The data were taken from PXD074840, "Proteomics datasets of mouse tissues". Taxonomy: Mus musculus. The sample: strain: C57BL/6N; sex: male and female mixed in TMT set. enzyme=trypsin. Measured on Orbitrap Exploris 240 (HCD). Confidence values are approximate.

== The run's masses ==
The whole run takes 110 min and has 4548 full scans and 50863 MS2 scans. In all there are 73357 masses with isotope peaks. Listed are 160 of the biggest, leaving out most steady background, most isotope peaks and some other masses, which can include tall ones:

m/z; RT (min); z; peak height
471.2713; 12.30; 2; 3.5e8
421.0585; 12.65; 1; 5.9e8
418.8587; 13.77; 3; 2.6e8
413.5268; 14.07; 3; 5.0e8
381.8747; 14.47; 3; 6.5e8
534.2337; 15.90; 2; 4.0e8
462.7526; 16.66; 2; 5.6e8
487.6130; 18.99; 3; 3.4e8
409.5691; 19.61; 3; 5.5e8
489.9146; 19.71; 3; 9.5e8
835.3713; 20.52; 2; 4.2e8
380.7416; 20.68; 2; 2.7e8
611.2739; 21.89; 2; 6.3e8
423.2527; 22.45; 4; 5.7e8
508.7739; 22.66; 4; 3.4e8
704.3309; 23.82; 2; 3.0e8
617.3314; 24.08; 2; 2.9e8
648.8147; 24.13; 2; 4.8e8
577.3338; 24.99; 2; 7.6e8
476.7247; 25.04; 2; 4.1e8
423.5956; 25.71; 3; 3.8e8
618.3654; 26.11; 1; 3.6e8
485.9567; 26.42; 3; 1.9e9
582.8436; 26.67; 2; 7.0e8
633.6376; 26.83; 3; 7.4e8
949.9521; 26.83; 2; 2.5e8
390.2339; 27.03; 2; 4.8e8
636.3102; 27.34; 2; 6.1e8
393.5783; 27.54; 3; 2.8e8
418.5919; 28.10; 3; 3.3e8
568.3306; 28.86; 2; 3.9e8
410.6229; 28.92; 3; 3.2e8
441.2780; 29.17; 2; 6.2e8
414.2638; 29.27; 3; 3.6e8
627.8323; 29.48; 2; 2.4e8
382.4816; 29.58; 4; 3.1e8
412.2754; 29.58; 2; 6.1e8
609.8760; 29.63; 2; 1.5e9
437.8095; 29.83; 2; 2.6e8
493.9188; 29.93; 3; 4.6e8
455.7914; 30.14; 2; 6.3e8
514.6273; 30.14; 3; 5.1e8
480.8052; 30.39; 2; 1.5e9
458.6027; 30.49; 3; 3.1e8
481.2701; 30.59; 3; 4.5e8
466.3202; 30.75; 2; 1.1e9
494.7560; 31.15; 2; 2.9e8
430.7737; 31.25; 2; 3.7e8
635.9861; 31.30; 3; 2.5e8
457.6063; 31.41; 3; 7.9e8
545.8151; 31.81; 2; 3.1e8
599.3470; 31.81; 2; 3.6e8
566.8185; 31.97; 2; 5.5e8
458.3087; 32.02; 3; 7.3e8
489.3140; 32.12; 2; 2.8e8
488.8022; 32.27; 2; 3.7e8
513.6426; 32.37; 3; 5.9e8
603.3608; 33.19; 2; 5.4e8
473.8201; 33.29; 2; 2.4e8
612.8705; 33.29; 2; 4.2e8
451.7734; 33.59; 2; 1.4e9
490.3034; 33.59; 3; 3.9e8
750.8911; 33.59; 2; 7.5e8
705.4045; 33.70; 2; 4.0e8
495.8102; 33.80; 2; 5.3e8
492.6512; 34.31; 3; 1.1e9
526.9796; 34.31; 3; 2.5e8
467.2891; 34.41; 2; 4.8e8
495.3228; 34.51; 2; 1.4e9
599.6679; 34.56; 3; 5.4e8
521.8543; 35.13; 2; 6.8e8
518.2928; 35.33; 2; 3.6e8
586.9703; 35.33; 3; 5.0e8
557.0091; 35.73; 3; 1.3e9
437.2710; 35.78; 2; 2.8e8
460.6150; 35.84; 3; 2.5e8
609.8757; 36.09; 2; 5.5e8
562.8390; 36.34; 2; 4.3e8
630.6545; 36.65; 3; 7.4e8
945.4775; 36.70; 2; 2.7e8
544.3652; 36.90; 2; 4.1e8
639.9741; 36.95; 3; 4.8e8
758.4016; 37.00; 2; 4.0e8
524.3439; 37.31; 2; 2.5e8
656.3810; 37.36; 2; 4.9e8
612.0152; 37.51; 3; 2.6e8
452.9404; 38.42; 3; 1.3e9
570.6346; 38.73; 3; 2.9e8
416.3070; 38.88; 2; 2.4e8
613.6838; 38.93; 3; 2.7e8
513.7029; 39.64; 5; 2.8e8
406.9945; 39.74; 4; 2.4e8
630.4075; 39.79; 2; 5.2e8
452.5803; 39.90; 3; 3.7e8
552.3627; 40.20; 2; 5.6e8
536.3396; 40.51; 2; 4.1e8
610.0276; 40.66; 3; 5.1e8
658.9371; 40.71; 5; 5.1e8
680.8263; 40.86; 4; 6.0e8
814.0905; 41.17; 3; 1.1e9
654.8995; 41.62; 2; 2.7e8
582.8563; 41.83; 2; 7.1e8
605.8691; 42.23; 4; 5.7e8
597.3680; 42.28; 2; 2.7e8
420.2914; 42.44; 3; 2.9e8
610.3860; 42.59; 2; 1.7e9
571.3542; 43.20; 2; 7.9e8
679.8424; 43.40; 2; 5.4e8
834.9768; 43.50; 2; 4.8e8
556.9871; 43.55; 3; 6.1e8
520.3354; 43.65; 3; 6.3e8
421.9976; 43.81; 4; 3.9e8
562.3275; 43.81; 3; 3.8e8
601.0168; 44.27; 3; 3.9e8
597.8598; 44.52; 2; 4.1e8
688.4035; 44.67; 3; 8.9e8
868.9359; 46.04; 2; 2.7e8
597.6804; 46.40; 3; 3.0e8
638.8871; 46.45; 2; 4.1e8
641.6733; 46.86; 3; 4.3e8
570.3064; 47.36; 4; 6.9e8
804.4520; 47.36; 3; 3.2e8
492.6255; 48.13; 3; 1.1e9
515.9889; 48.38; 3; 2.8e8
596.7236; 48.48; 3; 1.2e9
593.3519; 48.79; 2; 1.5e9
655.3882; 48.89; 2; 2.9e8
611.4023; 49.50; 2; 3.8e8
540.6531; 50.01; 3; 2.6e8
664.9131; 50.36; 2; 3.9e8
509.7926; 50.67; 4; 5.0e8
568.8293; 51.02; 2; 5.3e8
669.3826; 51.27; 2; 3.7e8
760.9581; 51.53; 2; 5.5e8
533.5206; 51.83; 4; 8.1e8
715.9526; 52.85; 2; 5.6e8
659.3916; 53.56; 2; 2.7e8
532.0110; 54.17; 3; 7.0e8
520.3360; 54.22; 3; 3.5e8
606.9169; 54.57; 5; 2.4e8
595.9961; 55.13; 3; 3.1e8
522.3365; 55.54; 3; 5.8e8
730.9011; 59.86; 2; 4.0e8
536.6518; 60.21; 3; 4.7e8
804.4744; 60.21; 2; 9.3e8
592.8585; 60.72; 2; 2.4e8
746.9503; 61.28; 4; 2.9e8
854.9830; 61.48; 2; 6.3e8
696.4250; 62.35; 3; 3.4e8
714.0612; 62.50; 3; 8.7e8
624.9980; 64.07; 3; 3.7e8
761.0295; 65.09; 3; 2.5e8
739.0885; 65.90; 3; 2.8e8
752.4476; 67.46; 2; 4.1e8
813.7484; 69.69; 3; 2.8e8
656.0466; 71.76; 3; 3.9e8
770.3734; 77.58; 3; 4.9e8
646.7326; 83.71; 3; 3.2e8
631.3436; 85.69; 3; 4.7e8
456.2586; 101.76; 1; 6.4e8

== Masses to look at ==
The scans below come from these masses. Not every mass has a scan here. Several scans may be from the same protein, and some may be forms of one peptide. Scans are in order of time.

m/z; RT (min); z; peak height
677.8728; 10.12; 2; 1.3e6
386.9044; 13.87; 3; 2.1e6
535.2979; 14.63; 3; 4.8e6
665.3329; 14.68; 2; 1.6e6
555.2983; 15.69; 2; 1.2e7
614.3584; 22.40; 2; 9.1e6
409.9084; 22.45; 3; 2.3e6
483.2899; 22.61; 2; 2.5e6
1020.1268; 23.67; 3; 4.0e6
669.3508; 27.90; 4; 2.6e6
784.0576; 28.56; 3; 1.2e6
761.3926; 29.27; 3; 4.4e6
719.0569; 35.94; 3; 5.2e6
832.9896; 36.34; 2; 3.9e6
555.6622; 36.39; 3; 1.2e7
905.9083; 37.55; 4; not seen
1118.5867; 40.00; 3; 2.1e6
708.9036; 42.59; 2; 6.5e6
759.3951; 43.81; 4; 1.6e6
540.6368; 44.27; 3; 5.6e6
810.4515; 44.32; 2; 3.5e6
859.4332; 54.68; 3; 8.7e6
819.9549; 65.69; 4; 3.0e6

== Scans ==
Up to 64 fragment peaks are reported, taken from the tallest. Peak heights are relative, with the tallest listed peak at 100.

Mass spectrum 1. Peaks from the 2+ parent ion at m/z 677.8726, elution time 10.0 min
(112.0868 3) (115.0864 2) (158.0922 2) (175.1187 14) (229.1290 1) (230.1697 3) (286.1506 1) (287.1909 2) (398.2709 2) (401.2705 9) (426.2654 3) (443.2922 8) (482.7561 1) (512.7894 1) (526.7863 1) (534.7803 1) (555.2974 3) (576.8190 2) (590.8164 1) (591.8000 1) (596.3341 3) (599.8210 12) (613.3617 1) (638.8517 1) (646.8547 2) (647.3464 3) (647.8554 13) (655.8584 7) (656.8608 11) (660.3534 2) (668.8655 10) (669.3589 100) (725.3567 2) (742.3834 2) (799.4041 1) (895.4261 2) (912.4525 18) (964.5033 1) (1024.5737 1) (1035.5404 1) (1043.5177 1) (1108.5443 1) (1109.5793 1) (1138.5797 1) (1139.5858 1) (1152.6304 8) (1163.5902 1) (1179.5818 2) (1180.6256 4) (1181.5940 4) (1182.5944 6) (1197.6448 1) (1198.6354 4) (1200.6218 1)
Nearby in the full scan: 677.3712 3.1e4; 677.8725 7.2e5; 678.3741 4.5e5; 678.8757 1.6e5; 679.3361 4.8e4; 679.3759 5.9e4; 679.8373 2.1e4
Assigned peaks: 669.3589 [precursor-17(2+)] | 912.4525 [y10] | 175.1187 [y1] | 668.8655 [precursor-18(2+)] | 1152.6304 [a11] | 443.2922 [b2] | 1180.6256 [b11] | 230.1697 [whole tag] | 596.3341 [b4-17] | 426.2654 [b2-17] | 555.2974 [b10(2+)] | 112.0868 [imm(R-17)] | 158.0922 [y1-17] | 742.3834 [y8] | 725.3567 [y8-17] | 895.4261 [y10-17] | 287.1909 [b1] | 590.8164 [b11(2+)] | 613.3617 [b4] | 526.7863 [b9(2+)] | 1035.5404 [b9-17] | 1163.5902 [b11-17] | 964.5033 [b8-17] | 534.7803 [y11(2+)] | 1109.5793 [b10] | 482.7561 [b8-17(2+)] | 286.1506 [y3-17] | 799.4041 [y9] | 229.1290 [y2-17]
First choice: [TMT6plex]-GRP[Oxidation]GPP[Oxidation]GTAGAR 70%

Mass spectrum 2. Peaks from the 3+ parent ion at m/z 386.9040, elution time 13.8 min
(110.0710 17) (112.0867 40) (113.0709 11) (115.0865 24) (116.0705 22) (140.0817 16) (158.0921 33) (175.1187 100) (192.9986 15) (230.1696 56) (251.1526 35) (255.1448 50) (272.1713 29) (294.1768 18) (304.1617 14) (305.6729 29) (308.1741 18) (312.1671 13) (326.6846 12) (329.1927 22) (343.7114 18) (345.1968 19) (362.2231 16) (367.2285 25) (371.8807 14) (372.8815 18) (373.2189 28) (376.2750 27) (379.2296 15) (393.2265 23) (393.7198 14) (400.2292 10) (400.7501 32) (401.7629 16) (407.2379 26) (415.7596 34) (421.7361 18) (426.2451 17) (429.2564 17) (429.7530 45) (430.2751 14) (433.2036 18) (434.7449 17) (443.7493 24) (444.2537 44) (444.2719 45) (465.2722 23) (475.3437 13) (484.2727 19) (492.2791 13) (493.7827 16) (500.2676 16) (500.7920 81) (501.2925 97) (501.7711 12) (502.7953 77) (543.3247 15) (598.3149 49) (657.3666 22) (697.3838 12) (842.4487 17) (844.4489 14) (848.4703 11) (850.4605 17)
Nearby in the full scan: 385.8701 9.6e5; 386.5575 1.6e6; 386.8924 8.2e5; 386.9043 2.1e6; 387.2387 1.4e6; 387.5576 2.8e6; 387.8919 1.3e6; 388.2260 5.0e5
Assigned peaks: 175.1187 [y1] | 230.1696 [whole tag] | 255.1448 [y2-17] | 444.2719 [b5(2+)] | 112.0867 [imm(R-17)] | 415.7596 [b4(2+)] | 158.0921 [y1-17] | 400.7501 [y6(2+)] | 272.1713 [y2] | 329.1927 [y3] | 312.1671 [y3-17]
First choice: [TMT6plex]-EGGK[TMT6plex]GPR 95%
Probably co-isolated: [TMT6plex]-DRNVATPR (3+, m/z 386.56): 373.2189 [y3] | 444.2537 [y4] | 543.3247 [y5] | 657.3666 [y6]

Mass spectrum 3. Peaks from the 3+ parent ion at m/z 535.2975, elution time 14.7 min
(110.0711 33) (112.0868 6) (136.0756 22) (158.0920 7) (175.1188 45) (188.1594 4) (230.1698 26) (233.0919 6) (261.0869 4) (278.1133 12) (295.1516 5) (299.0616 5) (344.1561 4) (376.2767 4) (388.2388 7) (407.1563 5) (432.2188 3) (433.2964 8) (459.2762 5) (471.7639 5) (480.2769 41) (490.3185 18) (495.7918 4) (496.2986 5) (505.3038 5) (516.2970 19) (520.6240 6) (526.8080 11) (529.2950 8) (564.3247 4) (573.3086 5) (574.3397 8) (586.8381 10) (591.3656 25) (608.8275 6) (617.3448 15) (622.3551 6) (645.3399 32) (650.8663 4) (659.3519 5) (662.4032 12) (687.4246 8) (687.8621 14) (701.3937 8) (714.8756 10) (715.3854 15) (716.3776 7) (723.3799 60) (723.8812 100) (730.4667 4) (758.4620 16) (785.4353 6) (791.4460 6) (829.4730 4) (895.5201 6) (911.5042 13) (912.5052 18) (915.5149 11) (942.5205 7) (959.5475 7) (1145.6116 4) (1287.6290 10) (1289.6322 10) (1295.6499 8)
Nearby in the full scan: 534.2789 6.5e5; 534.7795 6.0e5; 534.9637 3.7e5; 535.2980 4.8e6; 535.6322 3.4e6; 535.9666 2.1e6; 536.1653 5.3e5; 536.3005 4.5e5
Assigned peaks: 175.1188 [y1] | 480.2769 [y7(2+)] | 645.3399 [b5] | 230.1698 [whole tag] | 516.2970 [b4] | 617.3448 [a5] | 715.3854 [b11(2+)] | 586.8381 [b8(2+)] | 529.2950 [precursor-18(3+)] | 959.5475 [y7] | 388.2388 [b2] | 942.5205 [y7-17] | 158.0920 [y1-17] | 608.8275 [y10(2+)] | 622.3551 [b9(2+)] | 112.0868 [imm(R-17)] | 785.4353 [int. P[Oxidation]GK[TMT6plex]AGE] | 459.2762 [b3] | 471.7639 [y7-17(2+)] | 659.3519 [y11(2+)] | 573.3086 [y9(2+)] | 1145.6116 [y9] | 650.8663 [b10(2+)] | 344.1561 [y3-17] | 829.4730 [y6-17] | 432.2188 [y4]
First choice: [TMT6plex]-GTAGEP[Oxidation]GK[TMT6plex]AGER 75%

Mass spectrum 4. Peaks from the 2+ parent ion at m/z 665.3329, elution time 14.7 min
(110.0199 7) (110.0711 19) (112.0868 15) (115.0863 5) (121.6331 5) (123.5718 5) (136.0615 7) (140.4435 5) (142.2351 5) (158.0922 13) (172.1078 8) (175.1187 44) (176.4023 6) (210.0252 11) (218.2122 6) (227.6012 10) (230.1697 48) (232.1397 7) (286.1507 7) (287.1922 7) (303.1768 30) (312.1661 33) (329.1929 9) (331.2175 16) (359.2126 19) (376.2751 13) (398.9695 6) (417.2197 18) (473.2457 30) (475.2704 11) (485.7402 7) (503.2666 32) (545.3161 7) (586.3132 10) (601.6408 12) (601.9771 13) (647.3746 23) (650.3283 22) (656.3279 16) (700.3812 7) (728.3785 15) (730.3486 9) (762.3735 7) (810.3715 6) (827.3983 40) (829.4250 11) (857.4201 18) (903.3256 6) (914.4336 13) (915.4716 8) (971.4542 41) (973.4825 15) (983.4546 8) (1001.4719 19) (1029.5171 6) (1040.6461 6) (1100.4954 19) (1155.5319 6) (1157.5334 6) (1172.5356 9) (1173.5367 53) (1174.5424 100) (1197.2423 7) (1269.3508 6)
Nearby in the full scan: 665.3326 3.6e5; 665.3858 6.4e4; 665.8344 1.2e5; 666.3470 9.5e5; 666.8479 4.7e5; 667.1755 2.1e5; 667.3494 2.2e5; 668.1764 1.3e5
Assigned peaks: 230.1697 [whole tag] | 175.1187 [y1] | 971.4542 [y11] | 827.3983 [y9] | 312.1661 [y3-17] | 503.2666 [b3] | 473.2457 [y5] | 359.2126 [b1] | 1001.4719 [b9] | 857.4201 [b7] | 656.3279 [precursor-18(2+)] | 331.2175 [a1] | 728.3785 [b6] | 112.0868 [imm(R-17)] | 973.4825 [a9] | 158.0922 [y1-17] | 914.4336 [b8] | 475.2704 [a3] | 829.4250 [a7] | 329.1929 [y3] | 730.3486 [y8] | 983.4546 [b9-18] | 700.3812 [a6] | 232.1397 [y2] | 810.3715 [y9-17]
First choice: [TMT6plex]-EGSPGAEGSPGR 99%

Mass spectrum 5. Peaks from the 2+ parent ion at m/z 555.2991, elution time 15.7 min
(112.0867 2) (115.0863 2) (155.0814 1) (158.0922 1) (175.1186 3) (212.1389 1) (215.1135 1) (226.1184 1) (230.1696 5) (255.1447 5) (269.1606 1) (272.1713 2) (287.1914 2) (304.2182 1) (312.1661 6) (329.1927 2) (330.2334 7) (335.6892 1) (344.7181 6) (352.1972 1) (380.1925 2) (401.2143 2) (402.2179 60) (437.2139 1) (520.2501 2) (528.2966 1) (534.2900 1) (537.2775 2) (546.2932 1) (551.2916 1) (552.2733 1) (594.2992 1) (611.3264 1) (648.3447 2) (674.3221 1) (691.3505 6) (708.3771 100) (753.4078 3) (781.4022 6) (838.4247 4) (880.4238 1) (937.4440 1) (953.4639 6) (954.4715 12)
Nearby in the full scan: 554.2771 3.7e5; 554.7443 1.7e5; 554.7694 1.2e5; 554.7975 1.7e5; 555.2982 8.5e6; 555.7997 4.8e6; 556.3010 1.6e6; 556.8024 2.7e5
Assigned peaks: 708.3771 [y7] | 402.2179 [b2] | 781.4022 [b6] | 312.1661 [y3-17] | 691.3505 [y7-17] | 230.1696 [whole tag] | 255.1447 [y2-17] | 838.4247 [b7] | 753.4078 [a6] | 175.1186 [y1] | 380.1925 [int. PGPQ] | 272.1713 [y2] | 329.1927 [y3] | 287.1914 [b1] | 112.0867 [imm(R-17)] | 537.2775 [y5-17] | 226.1184 [int. PQ] | 158.0922 [y1-17] | 155.0814 [int. PG] | 546.2932 [precursor-18(2+)] | 611.3264 [y6] | 437.2139 [int. PGPQG] | 594.2992 [y6-17]
First choice: [TMT6plex]-GDPGPQGPR 99%

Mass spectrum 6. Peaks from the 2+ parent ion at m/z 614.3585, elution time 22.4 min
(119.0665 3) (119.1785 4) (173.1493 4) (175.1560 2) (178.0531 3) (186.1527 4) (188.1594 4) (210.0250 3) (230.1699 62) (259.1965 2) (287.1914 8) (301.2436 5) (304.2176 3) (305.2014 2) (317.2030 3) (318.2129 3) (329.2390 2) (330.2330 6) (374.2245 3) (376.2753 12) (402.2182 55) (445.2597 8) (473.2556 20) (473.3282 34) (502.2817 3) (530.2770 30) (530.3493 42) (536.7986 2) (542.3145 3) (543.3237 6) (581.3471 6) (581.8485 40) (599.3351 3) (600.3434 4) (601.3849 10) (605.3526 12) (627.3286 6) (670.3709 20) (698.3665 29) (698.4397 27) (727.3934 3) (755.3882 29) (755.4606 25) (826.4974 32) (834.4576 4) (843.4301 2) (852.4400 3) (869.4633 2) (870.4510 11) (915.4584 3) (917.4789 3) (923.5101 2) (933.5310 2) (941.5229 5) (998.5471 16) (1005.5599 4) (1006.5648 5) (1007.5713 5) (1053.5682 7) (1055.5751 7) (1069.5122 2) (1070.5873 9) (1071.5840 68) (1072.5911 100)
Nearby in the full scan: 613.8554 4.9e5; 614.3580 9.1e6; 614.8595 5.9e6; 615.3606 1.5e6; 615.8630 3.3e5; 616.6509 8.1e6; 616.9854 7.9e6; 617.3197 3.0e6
Assigned peaks: 230.1699 [whole tag] | 402.2182 [b2] | 530.3493 [y3] | 473.3282 [y2] | 826.4974 [y7] | 530.2770 [b4] | 698.3665 [b6] | 755.3882 [b7] | 698.4397 [y5] | 755.4606 [y6] | 670.3709 [a6] | 473.2556 [b3] | 605.3526 [precursor-18(2+)] | 376.2753 [y1] | 601.3849 [y4] | 445.2597 [a3] | 287.1914 [b1] | 627.3286 [b5] | 941.5229 [y8] | 727.3934 [a7] | 502.2817 [a4] | 599.3351 [a5] | 852.4400 [b8] | 374.2245 [a2] | 259.1965 [a1] | 923.5101 [y8-18]
First choice: [TMT6plex]-GDAGPAGPK[TMT6plex] 99%

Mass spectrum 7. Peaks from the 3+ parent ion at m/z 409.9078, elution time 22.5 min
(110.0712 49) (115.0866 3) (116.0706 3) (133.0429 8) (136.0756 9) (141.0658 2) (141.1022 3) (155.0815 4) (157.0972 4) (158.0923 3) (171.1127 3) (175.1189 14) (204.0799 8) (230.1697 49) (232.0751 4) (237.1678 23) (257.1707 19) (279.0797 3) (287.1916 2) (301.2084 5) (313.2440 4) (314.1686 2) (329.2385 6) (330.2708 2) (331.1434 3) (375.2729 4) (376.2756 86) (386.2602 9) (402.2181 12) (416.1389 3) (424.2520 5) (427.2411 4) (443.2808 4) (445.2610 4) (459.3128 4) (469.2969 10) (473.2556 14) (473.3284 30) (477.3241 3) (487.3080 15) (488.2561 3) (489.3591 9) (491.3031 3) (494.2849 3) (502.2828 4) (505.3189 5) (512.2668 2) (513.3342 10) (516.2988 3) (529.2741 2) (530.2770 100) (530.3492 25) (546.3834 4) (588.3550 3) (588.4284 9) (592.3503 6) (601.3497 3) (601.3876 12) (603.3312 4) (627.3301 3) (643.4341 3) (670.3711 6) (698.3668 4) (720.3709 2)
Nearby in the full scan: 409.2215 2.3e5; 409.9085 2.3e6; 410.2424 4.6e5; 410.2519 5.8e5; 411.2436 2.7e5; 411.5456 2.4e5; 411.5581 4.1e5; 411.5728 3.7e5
Same neutral mass as scan 6, in a different charge state and at about the same time. The peaks in common include that scan's b3, b4, b5, b6, y1, y2, y3 and y4.
Assigned peaks: 530.2770 [b4] | 376.2756 [y1] | 230.1697 [whole tag] | 473.3284 [y2] | 530.3492 [y3] | 237.1678 [y2(2+)] | 473.2556 [b3] | 402.2181 [b2] | 601.3876 [y4] | 670.3711 [a6] | 502.2828 [a4] | 155.0815 [int. GP] | 698.3668 [b6] | 445.2610 [a3] | 627.3301 [b5] | 512.2668 [b4-18] | 287.1916 [b1]
First choice: [TMT6plex]-GDAGPAGPK[TMT6plex] 99%

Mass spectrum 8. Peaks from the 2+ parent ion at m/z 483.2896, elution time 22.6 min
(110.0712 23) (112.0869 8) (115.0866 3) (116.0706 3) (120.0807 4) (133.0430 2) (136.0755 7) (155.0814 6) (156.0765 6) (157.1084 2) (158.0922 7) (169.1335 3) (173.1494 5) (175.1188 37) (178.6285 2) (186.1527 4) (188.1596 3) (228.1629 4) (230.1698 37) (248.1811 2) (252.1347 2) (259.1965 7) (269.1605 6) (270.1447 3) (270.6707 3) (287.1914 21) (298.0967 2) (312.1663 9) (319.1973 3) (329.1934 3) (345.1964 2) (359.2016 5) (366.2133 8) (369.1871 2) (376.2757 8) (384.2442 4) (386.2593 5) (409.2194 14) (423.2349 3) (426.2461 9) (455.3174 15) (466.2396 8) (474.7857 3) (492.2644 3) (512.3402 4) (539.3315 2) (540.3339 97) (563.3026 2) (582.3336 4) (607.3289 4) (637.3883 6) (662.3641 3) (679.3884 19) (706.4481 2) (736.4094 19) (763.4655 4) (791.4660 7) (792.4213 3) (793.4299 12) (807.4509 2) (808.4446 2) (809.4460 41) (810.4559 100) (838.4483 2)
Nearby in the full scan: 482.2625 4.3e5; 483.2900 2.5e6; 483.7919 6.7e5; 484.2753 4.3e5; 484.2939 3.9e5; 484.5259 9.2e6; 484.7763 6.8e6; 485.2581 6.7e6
Assigned peaks: 540.3339 [b4] | 230.1698 [whole tag] | 175.1188 [y1] | 287.1914 [b1] | 679.3884 [y7] | 455.3174 [a3] | 409.2194 [y4-17] | 426.2461 [y4] | 312.1663 [y3-17] | 466.2396 [y5-17] | 112.0869 [imm(R-17)] | 791.4660 [b7] | 259.1965 [a1] | 158.0922 [y1-17] | 637.3883 [b5] | 155.0814 [int. GP] | 763.4655 [a7] | 384.2442 [b2] | 582.3336 [y6] | 512.3402 [a4] | 662.3641 [y7-17] | 329.1934 [y3] | 157.1084 [y1-18] | 252.1347 [int. GPP]
First choice: [TMT6plex]-GPVGPPGR 90%

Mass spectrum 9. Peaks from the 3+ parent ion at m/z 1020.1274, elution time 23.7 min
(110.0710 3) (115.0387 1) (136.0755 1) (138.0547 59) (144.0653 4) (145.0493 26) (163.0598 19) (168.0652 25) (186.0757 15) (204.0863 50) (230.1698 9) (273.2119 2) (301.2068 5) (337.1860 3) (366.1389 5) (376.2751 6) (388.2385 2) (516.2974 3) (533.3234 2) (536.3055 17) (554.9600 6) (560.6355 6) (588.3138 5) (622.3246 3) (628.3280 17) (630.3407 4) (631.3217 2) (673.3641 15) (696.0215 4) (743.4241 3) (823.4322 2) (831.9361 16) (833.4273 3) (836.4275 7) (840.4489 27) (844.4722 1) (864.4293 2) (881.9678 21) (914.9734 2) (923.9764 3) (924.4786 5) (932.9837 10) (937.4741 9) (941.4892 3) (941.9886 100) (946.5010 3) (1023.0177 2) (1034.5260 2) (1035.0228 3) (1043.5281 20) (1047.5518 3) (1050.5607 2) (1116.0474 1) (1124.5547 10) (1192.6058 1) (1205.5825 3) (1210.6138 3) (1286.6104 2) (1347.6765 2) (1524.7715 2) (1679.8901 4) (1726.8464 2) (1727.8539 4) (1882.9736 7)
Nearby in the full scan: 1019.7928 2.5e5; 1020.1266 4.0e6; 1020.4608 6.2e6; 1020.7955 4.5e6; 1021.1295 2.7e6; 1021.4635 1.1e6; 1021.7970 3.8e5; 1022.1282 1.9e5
Assigned peaks: 941.9886 [Y1(2+)] | 138.0547 [ox HexNAc fragment] | 204.0863 [ox HexNAc] | 840.4489 [Y0(2+)] | 168.0652 [ox HexNAc-2H2O] | 1043.5281 [Y2(2+)] | 536.3055 [y2] | 628.3280 [Y1(3+)] | 673.3641 [y3] | 186.0757 [ox HexNAc-H2O] | 1124.5547 [Y3(2+)] | 937.4741 [y5] | 230.1698 [whole tag] | 836.4275 [y4] | 1882.9736 [Y1] | 560.6355 [Y0(3+)] | 376.2751 [y1] | 366.1389 [ox HexHexNAc] | 301.2068 [b1] | 1679.8901 [Y0] | 144.0653 [ox HexNAc fragment] | 696.0215 [Y2(3+)] | 630.3407 [b4] | 337.1860 [y3(2+)] | 110.0710 [imm(H)] | 516.2974 [b3] | 1205.5825 [Y4(2+)] | 743.4241 [b5] | 1050.5607 [y6] | 388.2385 [b2] | 1286.6104 [b9-18] | 273.2119 [a1] | 136.0755 [imm(Y)] | 844.4722 [b6]
First choice: [TMT6plex]-ASQN[Glycan:HexNAc2Hex6]ITYHC[Carbamidomethyl]K[TMT6plex] 90%

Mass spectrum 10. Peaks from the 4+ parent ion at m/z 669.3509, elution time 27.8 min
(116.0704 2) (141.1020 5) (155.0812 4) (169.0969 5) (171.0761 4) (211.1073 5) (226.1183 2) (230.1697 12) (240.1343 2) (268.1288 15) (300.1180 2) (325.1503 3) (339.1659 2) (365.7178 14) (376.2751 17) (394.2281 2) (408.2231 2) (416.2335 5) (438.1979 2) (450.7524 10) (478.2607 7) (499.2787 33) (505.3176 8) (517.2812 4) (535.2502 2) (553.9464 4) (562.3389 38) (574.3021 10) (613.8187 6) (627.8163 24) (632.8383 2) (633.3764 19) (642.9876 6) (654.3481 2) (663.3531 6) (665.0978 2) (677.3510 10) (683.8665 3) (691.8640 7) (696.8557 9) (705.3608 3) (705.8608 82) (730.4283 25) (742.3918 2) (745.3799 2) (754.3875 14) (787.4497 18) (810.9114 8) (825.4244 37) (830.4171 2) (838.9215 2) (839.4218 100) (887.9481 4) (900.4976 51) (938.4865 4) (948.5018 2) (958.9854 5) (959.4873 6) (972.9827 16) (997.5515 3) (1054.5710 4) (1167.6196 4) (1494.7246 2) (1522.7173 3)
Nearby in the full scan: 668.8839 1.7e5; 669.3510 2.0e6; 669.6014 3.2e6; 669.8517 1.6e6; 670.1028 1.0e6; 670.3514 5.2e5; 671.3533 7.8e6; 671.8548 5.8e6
Assigned peaks: 839.4218 [b16(2+)] | 705.8608 [b13(2+)] | 900.4976 [y7] | 562.3389 [y3] | 499.2787 [y8(2+)] | 730.4283 [y5] | 627.8163 [b11(2+)] | 633.3764 [y4] | 787.4497 [y6] | 376.2751 [y1] | 972.9827 [b19(2+)] | 268.1288 [int. GPP[Oxidation]] | 365.7178 [y5(2+)] | 754.3875 [b14(2+)] | 230.1697 [whole tag] | 450.7524 [y7(2+)] | 677.3510 [b12(2+)] | 574.3021 [b4] | 696.8557 [b13-18(2+)] | 505.3176 [y2] | 810.9114 [b15(2+)] | 478.2607 [b8(2+)] | 141.1020 [int. PA-28] | 416.2335 [b2] | 211.1073 [int. PP[Oxidation]] | 169.0969 [int. PA] | 938.4865 [y17(2+)] | 171.0761 [int. P[Oxidation]G] | 887.9481 [b17(2+)] | 155.0812 [int. GP] | 517.2812 [b3] | 1054.5710 [y9] | 1167.6196 [y10] | 997.5515 [y8] | 325.1503 [int. GPP[Oxidation]G] | 830.4171 [b16-18(2+)] | 394.2281 [y6(2+)] | 665.0978 [precursor-17(4+)] | 339.1659 [int. P[Oxidation]GPA] | 438.1979 [int. P[Oxidation]GPP[Oxidation]G] | 300.1180 [int. P[Oxidation]GE] | 632.8383 [y11(2+)] | 535.2502 [int. PP[Oxidation]GPP[Oxidation]G] | 742.3918 [b6] | 226.1183 [int. GPA] | 745.3799 [b14-18(2+)]
First choice: [TMT6plex]-GETGPAGRP[Oxidation]GEVGPP[Oxidation]GPP[Oxidation]GPAGEK[TMT6plex] 70%

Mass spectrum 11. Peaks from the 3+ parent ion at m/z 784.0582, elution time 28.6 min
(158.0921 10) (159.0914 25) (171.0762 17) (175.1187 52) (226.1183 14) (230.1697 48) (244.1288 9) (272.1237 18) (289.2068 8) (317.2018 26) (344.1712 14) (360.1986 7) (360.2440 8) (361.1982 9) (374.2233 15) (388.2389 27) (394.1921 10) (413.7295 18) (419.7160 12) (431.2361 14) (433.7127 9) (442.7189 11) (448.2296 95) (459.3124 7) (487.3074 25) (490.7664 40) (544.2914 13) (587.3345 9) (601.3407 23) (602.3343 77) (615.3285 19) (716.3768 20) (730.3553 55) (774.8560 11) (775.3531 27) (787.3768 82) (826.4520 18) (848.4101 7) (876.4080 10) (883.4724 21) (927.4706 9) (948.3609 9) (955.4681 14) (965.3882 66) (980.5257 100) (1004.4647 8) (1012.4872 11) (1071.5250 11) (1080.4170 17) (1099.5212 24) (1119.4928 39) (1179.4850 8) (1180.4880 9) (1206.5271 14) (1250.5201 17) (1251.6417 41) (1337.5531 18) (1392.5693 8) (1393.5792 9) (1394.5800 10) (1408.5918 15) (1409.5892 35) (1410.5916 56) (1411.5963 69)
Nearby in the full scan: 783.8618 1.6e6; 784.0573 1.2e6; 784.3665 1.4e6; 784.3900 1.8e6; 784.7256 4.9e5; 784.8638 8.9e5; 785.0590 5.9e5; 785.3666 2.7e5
Assigned peaks: 980.5257 [y10] | 787.3768 [b7] | 730.3553 [b6] | 175.1187 [y1] | 230.1697 [whole tag] | 1251.6417 [y13] | 490.7664 [y10(2+)] | 1099.5212 [b11] | 601.3407 [y6] | 883.4724 [y9] | 615.3285 [b5] | 413.7295 [y8(2+)] | 826.4520 [y8] | 272.1237 [int. P[Oxidation]GT] | 374.2233 [b2] | 431.2361 [y4] | 955.4681 [b9] | 226.1183 [int. GPA] | 544.2914 [b4] | 1071.5250 [a11] | 1012.4872 [b10] | 158.0921 [y1-17] | 927.4706 [a9] | 587.3345 [a5] | 360.1986 [y3]
First choice: [TMT6plex]-GSP[Oxidation]GADGPAGSP[Oxidation]GTPGPQGIAGQR 75%

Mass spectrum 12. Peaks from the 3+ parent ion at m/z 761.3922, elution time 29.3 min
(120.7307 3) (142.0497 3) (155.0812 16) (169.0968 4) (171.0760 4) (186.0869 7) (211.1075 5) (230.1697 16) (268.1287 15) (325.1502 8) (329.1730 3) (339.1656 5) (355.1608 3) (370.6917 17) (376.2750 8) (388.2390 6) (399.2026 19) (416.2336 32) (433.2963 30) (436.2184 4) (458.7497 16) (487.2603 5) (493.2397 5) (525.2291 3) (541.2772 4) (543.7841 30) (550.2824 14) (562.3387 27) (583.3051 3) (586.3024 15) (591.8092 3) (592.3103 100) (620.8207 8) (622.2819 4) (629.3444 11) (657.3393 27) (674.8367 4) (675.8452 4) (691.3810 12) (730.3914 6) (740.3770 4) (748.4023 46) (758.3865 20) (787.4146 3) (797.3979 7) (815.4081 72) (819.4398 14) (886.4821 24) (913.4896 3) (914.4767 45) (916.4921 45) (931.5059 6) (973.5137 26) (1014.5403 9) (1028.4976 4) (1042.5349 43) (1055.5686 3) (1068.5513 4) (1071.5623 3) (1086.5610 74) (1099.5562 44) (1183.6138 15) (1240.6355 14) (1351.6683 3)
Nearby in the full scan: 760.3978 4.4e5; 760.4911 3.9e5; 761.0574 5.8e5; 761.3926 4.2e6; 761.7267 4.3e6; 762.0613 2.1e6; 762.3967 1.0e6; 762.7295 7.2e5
Assigned peaks: 592.3103 [y10(2+)] | 1086.5610 [y9] | 815.4081 [b7] | 748.4023 [y5] | 914.4767 [b8] | 916.4921 [y7] | 1099.5562 [b10] | 1042.5349 [b9] | 416.2336 [b2] | 433.2963 [y2] | 543.7841 [y9(2+)] | 562.3387 [y3] | 657.3393 [b5] | 973.5137 [y8] | 886.4821 [a8] | 758.3865 [b6] | 458.7497 [y7(2+)] | 230.1697 [whole tag] | 155.0812 [int. GP] | 1183.6138 [y10] | 586.3024 [b4] | 268.1287 [int. GPP[Oxidation]] | 1240.6355 [y11] | 819.4398 [y6] | 691.3810 [y4] | 629.3444 [a5] | 1014.5403 [a9] | 325.1502 [int. GPP[Oxidation]G] | 620.8207 [y11(2+)] | 376.2750 [y1] | 797.3979 [b7-18] | 186.0869 [int. QG] | 388.2390 [a2] | 730.3914 [y5-18] | 487.2603 [y8(2+)] | 493.2397 [int. PP[Oxidation]GPAG] | 339.1656 [int. P[Oxidation]GPA] | 211.1075 [int. PP[Oxidation]] | 740.3770 [b6-18] | 171.0760 [int. P[Oxidation]G] | 1068.5513 [y9-18] | 675.8452 [y12-18(2+)] | 436.2184 [int. PP[Oxidation]GPA] | 169.0968 [int. PA] | 787.4146 [a7] | 355.1608 [int. PAGE] | 583.3051 [y10-18(2+)] | 525.2291 [int. P[Oxidation]GPAGE] | 1351.6683 [y12-17] | 1071.5623 [a10]
First choice: [TMT6plex]-GEP[Oxidation]GATGVQGPP[Oxidation]GPAGEEGK[TMT6plex] 75%

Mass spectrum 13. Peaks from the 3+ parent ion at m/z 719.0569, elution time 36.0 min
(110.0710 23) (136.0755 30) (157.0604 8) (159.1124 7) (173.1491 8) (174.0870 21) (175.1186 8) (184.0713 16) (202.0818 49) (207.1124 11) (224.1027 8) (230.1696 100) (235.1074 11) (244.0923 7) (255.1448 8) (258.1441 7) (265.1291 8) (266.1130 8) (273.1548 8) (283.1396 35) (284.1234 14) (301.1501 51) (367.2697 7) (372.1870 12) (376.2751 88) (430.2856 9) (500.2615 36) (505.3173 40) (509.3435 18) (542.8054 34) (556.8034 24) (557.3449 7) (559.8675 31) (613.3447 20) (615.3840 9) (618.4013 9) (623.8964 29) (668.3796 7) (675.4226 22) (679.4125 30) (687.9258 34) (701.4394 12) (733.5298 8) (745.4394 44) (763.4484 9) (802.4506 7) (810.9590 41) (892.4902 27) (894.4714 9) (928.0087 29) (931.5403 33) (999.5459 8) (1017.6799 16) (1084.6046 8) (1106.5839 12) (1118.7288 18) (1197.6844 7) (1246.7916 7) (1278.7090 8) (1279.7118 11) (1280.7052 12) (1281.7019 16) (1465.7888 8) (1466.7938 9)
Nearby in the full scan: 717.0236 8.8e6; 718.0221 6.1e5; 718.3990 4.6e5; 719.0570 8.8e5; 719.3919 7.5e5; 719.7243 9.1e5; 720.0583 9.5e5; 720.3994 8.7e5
Assigned peaks: 230.1696 [whole tag] | 376.2751 [y1] | 301.1501 [b3] | 202.0818 [b2] | 745.4394 [y9(2+)] | 810.9590 [y10(2+)] | 283.1396 [b3-18] | 687.9258 [y8(2+)] | 559.8675 [y6(2+)] | 136.0755 [imm(Y)] | 679.4125 [y8-17(2+)] | 623.8964 [y7(2+)] | 928.0087 [y12(2+)] | 892.4902 [y11(2+)] | 174.0870 [a2] | 1118.7288 [y6] | 509.3435 [y5(2+)] | 1017.6799 [y5] | 184.0713 [b2-18] | 284.1234 [b3-17] | 372.1870 [b4] | 207.1124 [int. AY-28] | 235.1074 [int. AY] | 615.3840 [y7-17(2+)] | 733.5298 [y2] | 273.1548 [a3] | 244.0923 [int. DQ] | 802.4506 [y10-17(2+)] | 258.1441 [int. SVA] | 367.2697 [y2(2+)] | 1246.7916 [y7]
First choice: NSVAYMDQQTGNLK[TMT6plex]K[TMT6plex] 99%

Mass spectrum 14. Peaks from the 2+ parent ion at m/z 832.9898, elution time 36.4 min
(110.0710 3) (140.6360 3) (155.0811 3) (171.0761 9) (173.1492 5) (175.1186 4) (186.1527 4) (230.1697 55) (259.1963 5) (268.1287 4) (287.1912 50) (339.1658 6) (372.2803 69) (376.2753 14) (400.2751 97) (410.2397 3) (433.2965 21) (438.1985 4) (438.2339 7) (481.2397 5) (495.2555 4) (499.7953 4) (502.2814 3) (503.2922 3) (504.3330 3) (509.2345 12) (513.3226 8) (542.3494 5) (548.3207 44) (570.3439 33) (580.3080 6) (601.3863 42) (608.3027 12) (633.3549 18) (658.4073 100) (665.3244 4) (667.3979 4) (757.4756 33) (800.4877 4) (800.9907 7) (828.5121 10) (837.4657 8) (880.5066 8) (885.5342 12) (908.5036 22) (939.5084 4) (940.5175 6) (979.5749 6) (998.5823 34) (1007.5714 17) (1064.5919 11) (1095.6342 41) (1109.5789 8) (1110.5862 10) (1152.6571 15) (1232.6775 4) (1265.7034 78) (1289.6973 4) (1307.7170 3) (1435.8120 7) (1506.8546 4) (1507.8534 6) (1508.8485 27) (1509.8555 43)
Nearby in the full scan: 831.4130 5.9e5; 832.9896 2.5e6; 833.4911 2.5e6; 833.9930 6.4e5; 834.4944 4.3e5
Assigned peaks: 658.4073 [y5] | 400.2751 [b2] | 1265.7034 [y12] | 372.2803 [a2] | 230.1697 [whole tag] | 287.1912 [b1] | 548.3207 [y10(2+)] | 601.3863 [y4] | 1095.6342 [y10] | 998.5823 [y9] | 757.4756 [y6] | 570.3439 [b4] | 908.5036 [b8] | 433.2965 [y2] | 633.3549 [y12(2+)] | 1007.5714 [b9] | 1152.6571 [y11] | 376.2753 [y1] | 509.2345 [int. P[Oxidation]GPP[Oxidation]GA] | 885.5342 [y8] | 1064.5919 [b10] | 828.5121 [y7] | 171.0761 [int. P[Oxidation]G] | 513.3226 [b3] | 837.4657 [b7] | 880.5066 [a8] | 438.2339 [int. PP[Oxidation]GAV] | 979.5749 [a9] | 339.1658 [int. PP[Oxidation]GA] | 259.1963 [a1] | 542.3494 [a4] | 1232.6775 [b12] | 495.2555 [int. PP[Oxidation]GAVG] | 499.7953 [y9(2+)] | 268.1287 [int. P[Oxidation]GP] | 667.3979 [b5] | 1289.6973 [b13] | 438.1985 [int. P[Oxidation]GPP[Oxidation]G] | 504.3330 [y3] | 155.0811 [int. GP]
First choice: [TMT6plex]-GLP[Oxidation]GPP[Oxidation]GAVGPAGK[TMT6plex] 90%

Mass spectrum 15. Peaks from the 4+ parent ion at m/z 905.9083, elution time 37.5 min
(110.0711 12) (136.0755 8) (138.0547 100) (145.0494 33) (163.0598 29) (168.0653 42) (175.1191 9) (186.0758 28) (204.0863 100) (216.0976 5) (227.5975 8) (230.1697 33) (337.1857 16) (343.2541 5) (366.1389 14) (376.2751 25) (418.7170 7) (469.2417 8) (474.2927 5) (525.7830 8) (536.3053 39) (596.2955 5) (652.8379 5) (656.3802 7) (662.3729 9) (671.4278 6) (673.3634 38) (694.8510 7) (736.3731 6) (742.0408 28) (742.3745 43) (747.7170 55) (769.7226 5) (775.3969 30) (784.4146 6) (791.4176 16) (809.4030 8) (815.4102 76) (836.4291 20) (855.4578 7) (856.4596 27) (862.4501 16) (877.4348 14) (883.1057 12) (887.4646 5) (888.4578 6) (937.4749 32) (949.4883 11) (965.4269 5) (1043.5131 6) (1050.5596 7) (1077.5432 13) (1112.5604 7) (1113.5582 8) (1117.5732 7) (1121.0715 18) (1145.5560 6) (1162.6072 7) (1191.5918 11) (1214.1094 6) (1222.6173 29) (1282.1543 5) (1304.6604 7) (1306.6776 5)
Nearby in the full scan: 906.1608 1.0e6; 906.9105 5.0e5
Assigned peaks: 138.0547 [ox HexNAc fragment] | 204.0863 [ox HexNAc] | 815.4102 [Y1(3+)] | 747.7170 [Y0(3+)] | 168.0653 [ox HexNAc-2H2O] | 536.3053 [y2] | 673.3634 [y3] | 230.1697 [whole tag] | 937.4749 [y5] | 1222.6173 [Y1(2+)] | 186.0758 [ox HexNAc-H2O] | 376.2751 [y1] | 836.4291 [y4] | 1121.0715 [Y0(2+)] | 337.1857 [y3(2+)] | 862.4501 [b6] | 791.4176 [b5] | 366.1389 [ox HexHexNAc] | 1077.5432 [b8] | 110.0711 [imm(H)] | 883.1057 [Y2(3+)] | 1191.5918 [b9] | 949.4883 [b7] | 662.3729 [b4] | 525.7830 [y6(2+)] | 136.0755 [imm(Y)] | 469.2417 [y5(2+)] | 418.7170 [y4(2+)] | 1304.6604 [b10] | 1050.5596 [y6] | 343.2541 [b1] | 474.2927 [b2] | 216.0976 [int. SQ]
First choice: [TMT6plex]-LMSTEASQN[Glycan:HexNAc2Hex6]ITYHC[Carbamidomethyl]K[TMT6plex] as its M+1 isotope 90%

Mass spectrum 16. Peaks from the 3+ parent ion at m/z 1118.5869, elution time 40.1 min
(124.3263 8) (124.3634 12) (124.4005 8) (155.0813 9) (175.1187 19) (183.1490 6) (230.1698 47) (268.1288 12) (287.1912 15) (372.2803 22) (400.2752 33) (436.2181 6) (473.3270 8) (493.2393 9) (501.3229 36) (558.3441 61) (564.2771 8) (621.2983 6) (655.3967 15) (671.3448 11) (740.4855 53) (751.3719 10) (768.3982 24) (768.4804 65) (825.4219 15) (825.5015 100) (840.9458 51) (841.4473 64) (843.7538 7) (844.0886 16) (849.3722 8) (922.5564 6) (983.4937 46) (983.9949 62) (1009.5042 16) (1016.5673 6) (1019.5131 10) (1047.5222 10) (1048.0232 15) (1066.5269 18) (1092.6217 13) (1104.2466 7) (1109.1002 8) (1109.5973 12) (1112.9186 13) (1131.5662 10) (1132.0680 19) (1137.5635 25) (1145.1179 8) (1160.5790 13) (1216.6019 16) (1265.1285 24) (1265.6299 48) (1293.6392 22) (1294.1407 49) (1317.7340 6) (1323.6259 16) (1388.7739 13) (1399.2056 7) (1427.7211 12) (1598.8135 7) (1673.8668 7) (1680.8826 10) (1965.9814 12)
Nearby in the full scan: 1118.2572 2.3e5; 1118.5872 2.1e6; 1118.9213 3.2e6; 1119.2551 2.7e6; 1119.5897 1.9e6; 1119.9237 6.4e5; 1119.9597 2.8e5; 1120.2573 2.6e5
Assigned peaks: 825.5015 [b7] | 768.4804 [b6] | 841.4473 [y16(2+) M+1] | 983.9949 [y19(2+) M+1] | 558.3441 [b4] | 740.4855 [a6] | 840.9458 [y16(2+)] | 1294.1407 [y27(2+) M+1] | 1265.6299 [y26(2+) M+1] | 230.1698 [whole tag] | 983.4937 [y19(2+)] | 501.3229 [b3] | 400.2752 [b2] | 1137.5635 [y13] | 768.3982 [y8] | 1265.1285 [y26(2+)] | 372.2803 [a2] | 1293.6392 [y27(2+)] | 1132.0680 [y23(2+) M+1] | 175.1187 [y1] | 1066.5269 [y12] | 1216.6019 [y25(2+)] | 1009.5042 [y11] | 1323.6259 [y15] | 655.3967 [b5] | 1048.0232 [y21(2+) M+1] | 287.1912 [b1] | 825.4219 [y9] | 1092.6217 [b10] | 1112.9186 [precursor-17(3+)] | 1388.7739 [b14] | 1109.5973 [b20(2+) M+1] | 268.1288 [int. GPP[Oxidation]] | 1965.9814 [y19] | 671.3448 [y7] | 1131.5662 [y23(2+)] | 1680.8826 [y16] | 1047.5222 [y21(2+)] | 751.3719 [y8-17] | 493.2393 [int. PP[Oxidation]GPAG] | 155.0813 [int. GP] | 473.3270 [a3] | 1109.1002 [b20(2+)] | 1673.8668 [b17] | 1317.7340 [b13] | 436.2181 [int. PP[Oxidation]GPA] | 922.5564 [b8]
First choice: [TMT6plex]-GLTGPIGPP[Oxidation]GPAGAP[Oxidation]GDK[TMT6plex]GEAGPSGPP[Oxidation]GPTGAR 70%

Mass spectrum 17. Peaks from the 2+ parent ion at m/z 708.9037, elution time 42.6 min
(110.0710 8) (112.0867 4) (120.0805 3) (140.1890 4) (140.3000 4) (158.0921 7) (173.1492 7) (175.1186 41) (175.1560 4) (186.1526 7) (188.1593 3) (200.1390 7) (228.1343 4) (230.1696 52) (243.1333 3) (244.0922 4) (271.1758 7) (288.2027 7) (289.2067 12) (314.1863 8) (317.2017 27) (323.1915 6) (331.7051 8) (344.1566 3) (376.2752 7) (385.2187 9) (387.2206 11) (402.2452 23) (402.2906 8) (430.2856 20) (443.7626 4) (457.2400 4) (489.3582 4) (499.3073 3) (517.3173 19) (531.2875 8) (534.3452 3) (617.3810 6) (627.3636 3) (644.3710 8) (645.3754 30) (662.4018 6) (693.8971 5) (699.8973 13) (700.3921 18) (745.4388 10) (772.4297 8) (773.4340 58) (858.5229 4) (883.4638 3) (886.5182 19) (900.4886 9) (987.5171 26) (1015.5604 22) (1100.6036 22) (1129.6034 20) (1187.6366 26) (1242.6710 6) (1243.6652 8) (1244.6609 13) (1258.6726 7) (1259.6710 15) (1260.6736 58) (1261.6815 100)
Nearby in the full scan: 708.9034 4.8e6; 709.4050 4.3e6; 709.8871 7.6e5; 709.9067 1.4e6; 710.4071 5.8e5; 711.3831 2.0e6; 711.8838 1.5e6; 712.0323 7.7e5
Assigned peaks: 773.4340 [b5] | 230.1696 [whole tag] | 175.1186 [y1] | 645.3754 [b4] | 317.2017 [b1] | 987.5171 [y8] | 402.2452 [y3] | 1015.5604 [b7] | 1100.6036 [y9] | 1129.6034 [b8] | 430.2856 [b2] | 886.5182 [b6] | 517.3173 [b3] | 700.3921 [precursor-17(2+)] | 699.8973 [precursor-18(2+)] | 289.2067 [a1] | 745.4388 [a5] | 900.4886 [y7] | 385.2187 [y3-17] | 644.3710 [y5] | 772.4297 [y6] | 402.2906 [a2] | 531.2875 [y4] | 288.2027 [y2] | 158.0921 [y1-17] | 271.1758 [y2-17] | 200.1390 [int. NI-28] | 617.3810 [a4] | 858.5229 [a6] | 244.0922 [int. EN] | 112.0867 [imm(R-17)] | 228.1343 [int. NI] | 457.2400 [int. LSQQ] | 883.4638 [y7-17] | 243.1333 [int. IE] | 344.1566 [int. SQQ] | 499.3073 [b3-18] | 627.3636 [b4-18]
First choice: [TMT6plex]-SLSQQIENIR 99%

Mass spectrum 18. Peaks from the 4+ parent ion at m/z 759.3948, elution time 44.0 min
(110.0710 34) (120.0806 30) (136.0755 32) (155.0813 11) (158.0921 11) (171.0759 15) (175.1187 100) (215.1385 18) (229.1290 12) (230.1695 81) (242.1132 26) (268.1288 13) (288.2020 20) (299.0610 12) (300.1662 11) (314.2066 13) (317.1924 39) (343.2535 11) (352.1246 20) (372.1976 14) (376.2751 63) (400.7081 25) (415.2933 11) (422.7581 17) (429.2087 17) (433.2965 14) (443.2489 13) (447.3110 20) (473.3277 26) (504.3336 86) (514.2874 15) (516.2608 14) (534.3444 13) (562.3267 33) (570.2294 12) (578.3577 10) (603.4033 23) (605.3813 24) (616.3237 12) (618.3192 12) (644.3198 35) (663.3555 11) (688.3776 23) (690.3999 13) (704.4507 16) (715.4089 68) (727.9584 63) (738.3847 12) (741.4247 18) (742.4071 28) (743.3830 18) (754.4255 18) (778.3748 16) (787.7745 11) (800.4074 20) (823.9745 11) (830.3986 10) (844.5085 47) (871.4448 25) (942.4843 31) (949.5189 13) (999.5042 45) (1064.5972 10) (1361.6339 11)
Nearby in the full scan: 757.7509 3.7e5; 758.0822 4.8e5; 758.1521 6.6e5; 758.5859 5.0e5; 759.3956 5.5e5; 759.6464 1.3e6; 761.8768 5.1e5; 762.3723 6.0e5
Assigned peaks: none
First choice: none found

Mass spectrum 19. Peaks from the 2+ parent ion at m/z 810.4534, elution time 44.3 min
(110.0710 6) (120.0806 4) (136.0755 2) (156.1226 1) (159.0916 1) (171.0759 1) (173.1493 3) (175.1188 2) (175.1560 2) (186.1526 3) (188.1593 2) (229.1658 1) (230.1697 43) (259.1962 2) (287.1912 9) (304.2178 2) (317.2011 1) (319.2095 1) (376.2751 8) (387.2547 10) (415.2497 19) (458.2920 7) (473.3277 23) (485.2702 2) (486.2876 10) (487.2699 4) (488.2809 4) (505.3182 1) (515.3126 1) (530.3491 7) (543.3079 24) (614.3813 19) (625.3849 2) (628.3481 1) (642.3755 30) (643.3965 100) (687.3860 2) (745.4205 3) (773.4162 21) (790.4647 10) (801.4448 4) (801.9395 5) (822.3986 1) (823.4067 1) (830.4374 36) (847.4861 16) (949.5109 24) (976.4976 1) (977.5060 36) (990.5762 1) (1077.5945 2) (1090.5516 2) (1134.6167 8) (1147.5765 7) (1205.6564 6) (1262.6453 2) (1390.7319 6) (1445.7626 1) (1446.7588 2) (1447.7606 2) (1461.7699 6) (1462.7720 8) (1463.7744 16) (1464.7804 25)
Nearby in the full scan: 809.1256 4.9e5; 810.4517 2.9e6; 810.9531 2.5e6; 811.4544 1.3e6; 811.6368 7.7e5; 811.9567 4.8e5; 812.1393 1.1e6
Assigned peaks: 643.3965 [y4] | 230.1697 [whole tag] | 977.5060 [b8] | 830.4374 [b7] | 642.3755 [b5] | 949.5109 [a8] | 543.3079 [b4] | 473.3277 [y2] | 773.4162 [b6] | 415.2497 [b2] | 614.3813 [a5] | 847.4861 [y6] | 486.2876 [b3] | 790.4647 [y5] | 387.2547 [a2] | 287.1912 [b1] | 376.2751 [y1] | 1134.6167 [y9] | 1147.5765 [b10] | 458.2920 [a3] | 530.3491 [y3] | 1205.6564 [y10] | 801.9395 [precursor-17(2+)] | 120.0806 [imm(F)] | 801.4448 [precursor-18(2+)] | 745.4205 [a6] | 625.3849 [y4-18] | 1077.5945 [y8] | 1090.5516 [b9] | 259.1962 [a1] | 515.3126 [a4] | 171.0759 [int. P[Oxidation]G]
First choice: [TMT6plex]-GQAGVMGFP[Oxidation]GPK[TMT6plex] 99%

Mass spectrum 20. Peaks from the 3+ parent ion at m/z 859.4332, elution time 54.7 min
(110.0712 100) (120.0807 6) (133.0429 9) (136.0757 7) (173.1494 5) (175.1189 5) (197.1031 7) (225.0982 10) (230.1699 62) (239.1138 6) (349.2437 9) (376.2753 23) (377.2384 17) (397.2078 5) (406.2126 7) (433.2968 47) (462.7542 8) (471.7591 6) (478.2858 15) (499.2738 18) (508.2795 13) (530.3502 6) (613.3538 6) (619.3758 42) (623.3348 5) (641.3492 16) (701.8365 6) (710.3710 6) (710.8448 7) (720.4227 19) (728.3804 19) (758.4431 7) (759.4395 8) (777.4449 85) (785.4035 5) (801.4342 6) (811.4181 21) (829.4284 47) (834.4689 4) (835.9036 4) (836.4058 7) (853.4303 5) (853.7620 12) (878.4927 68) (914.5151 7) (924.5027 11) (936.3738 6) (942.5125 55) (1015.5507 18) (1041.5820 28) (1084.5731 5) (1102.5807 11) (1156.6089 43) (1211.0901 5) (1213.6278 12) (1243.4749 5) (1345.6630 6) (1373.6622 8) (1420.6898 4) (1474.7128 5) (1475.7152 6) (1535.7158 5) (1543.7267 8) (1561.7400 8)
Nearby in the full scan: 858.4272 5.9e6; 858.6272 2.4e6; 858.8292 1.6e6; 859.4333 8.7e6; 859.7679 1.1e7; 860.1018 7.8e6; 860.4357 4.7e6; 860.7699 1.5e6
Assigned peaks: 110.0712 [imm(H)] | 777.4449 [y5] | 878.4927 [y6] | 230.1699 [whole tag] | 942.5125 [b6] | 829.4284 [b5] | 433.2968 [y2] | 1156.6089 [b8] | 619.3758 [y3] | 1041.5820 [b7] | 376.2753 [y1] | 811.4181 [b5-18] | 728.3804 [b4] | 720.4227 [y4] | 499.2738 [y7-18(2+)] | 1015.5507 [y7] | 377.2384 [b1] | 641.3492 [b3] | 478.2858 [b2] | 508.2795 [y7(2+)] | 1213.6278 [b9] | 853.7620 [precursor-17(3+)] | 1102.5807 [y8] | 924.5027 [b6-18] | 225.0982 [int. SH] | 349.2437 [a1] | 133.0429 [imm(C(cam))] | 759.4395 [y5-18] | 1373.6622 [b10] | 1561.7400 [b12] | 1543.7267 [b12-18] | 197.1031 [int. SH-28] | 136.0757 [imm(Y)] | 914.5151 [a6] | 710.8448 [y11(2+)] | 120.0807 [imm(F)] | 239.1138 [int. HT] | 1345.6630 [y10-18] | 710.3710 [b4-18] | 701.8365 [y11-18(2+)] | 1475.7152 [b11 M+1] | 613.3538 [a3] | 801.4342 [a5] | 1474.7128 [b11] | 853.4303 [precursor-18(3+)] | 1084.5731 [y8-18] | 623.3348 [b3-18] | 1535.7158 [y12] | 1420.6898 [y11]
First choice: [TMT6plex]-FTYSTLVDGC[Carbamidomethyl]TSHTGTWGK[TMT6plex] 99%

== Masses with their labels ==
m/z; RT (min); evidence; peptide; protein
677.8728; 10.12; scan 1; [TMT6plex]-GRP[Oxidation]GPP[Oxidation]GTAGAR (uncertain); Col1a1, if the peptide is right
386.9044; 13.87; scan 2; [TMT6plex]-EGGK[TMT6plex]GPR; Col1a1
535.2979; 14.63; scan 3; [TMT6plex]-GTAGEP[Oxidation]GK[TMT6plex]AGER (uncertain); Col1a1, if the peptide is right
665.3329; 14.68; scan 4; [TMT6plex]-EGSPGAEGSPGR; Col1a1
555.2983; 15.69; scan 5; [TMT6plex]-GDPGPQGPR; Col1a1 (or a close relative)
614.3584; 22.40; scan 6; [TMT6plex]-GDAGPAGPK[TMT6plex]; Col1a1
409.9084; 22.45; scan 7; [TMT6plex]-GDAGPAGPK[TMT6plex]; Col1a1
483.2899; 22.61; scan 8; [TMT6plex]-GPVGPPGR; Col1a1 (or a close relative)
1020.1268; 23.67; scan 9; [TMT6plex]-ASQN[Glycan:HexNAc2Hex6]ITYHC[Carbamidomethyl]K[TMT6plex]; Col1a1 (or a close relative)
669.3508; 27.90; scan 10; [TMT6plex]-GETGPAGRP[Oxidation]GEVGPP[Oxidation]GPP[Oxidation]GPAGEK[TMT6plex] (uncertain); Col1a1, if the peptide is right
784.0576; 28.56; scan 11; [TMT6plex]-GSP[Oxidation]GADGPAGSP[Oxidation]GTPGPQGIAGQR (uncertain); Col1a1, if the peptide is right
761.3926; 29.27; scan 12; [TMT6plex]-GEP[Oxidation]GATGVQGPP[Oxidation]GPAGEEGK[TMT6plex] (uncertain); Col1a1, if the peptide is right
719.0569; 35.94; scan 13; NSVAYMDQQTGNLK[TMT6plex]K[TMT6plex]; Col1a1
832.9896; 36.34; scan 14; [TMT6plex]-GLP[Oxidation]GPP[Oxidation]GAVGPAGK[TMT6plex]; Col1a1
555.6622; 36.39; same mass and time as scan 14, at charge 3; [TMT6plex]-GLP[Oxidation]GPP[Oxidation]GAVGPAGK[TMT6plex]; Col1a1
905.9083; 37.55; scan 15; [TMT6plex]-LMSTEASQN[Glycan:HexNAc2Hex6]ITYHC[Carbamidomethyl]K[TMT6plex] as its M+1 isotope; Col1a1
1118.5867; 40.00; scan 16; [TMT6plex]-GLTGPIGPP[Oxidation]GPAGAP[Oxidation]GDK[TMT6plex]GEAGPSGPP[Oxidation]GPTGAR (uncertain); Col1a1, if the peptide is right
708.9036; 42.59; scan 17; [TMT6plex]-SLSQQIENIR; Col1a1
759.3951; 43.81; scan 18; unlabelled; -
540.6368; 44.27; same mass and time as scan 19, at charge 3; [TMT6plex]-GQAGVMGFP[Oxidation]GPK[TMT6plex]; Col1a1
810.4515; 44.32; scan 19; [TMT6plex]-GQAGVMGFP[Oxidation]GPK[TMT6plex]; Col1a1
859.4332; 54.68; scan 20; [TMT6plex]-FTYSTLVDGC[Carbamidomethyl]TSHTGTWGK[TMT6plex]; Col1a1
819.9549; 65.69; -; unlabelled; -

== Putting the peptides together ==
- Scans 2, 4, 5, 6, 7, 8, 9, 13, 14, 15, 17, 19 and 20: 12 peptides of Collagen alpha-1(I) chain (Col1a1, P11087). These scans cover residues 105-121, 267-275, 564-575, 588-601, 893-899, 1004-1015, 1226-1235, 1346-1375 and 1395-1413 of its 1453 residues. 3 of the peptides could also come from a close relative. Scans 1, 3, 10, 11, 12 and 16 may belong here too.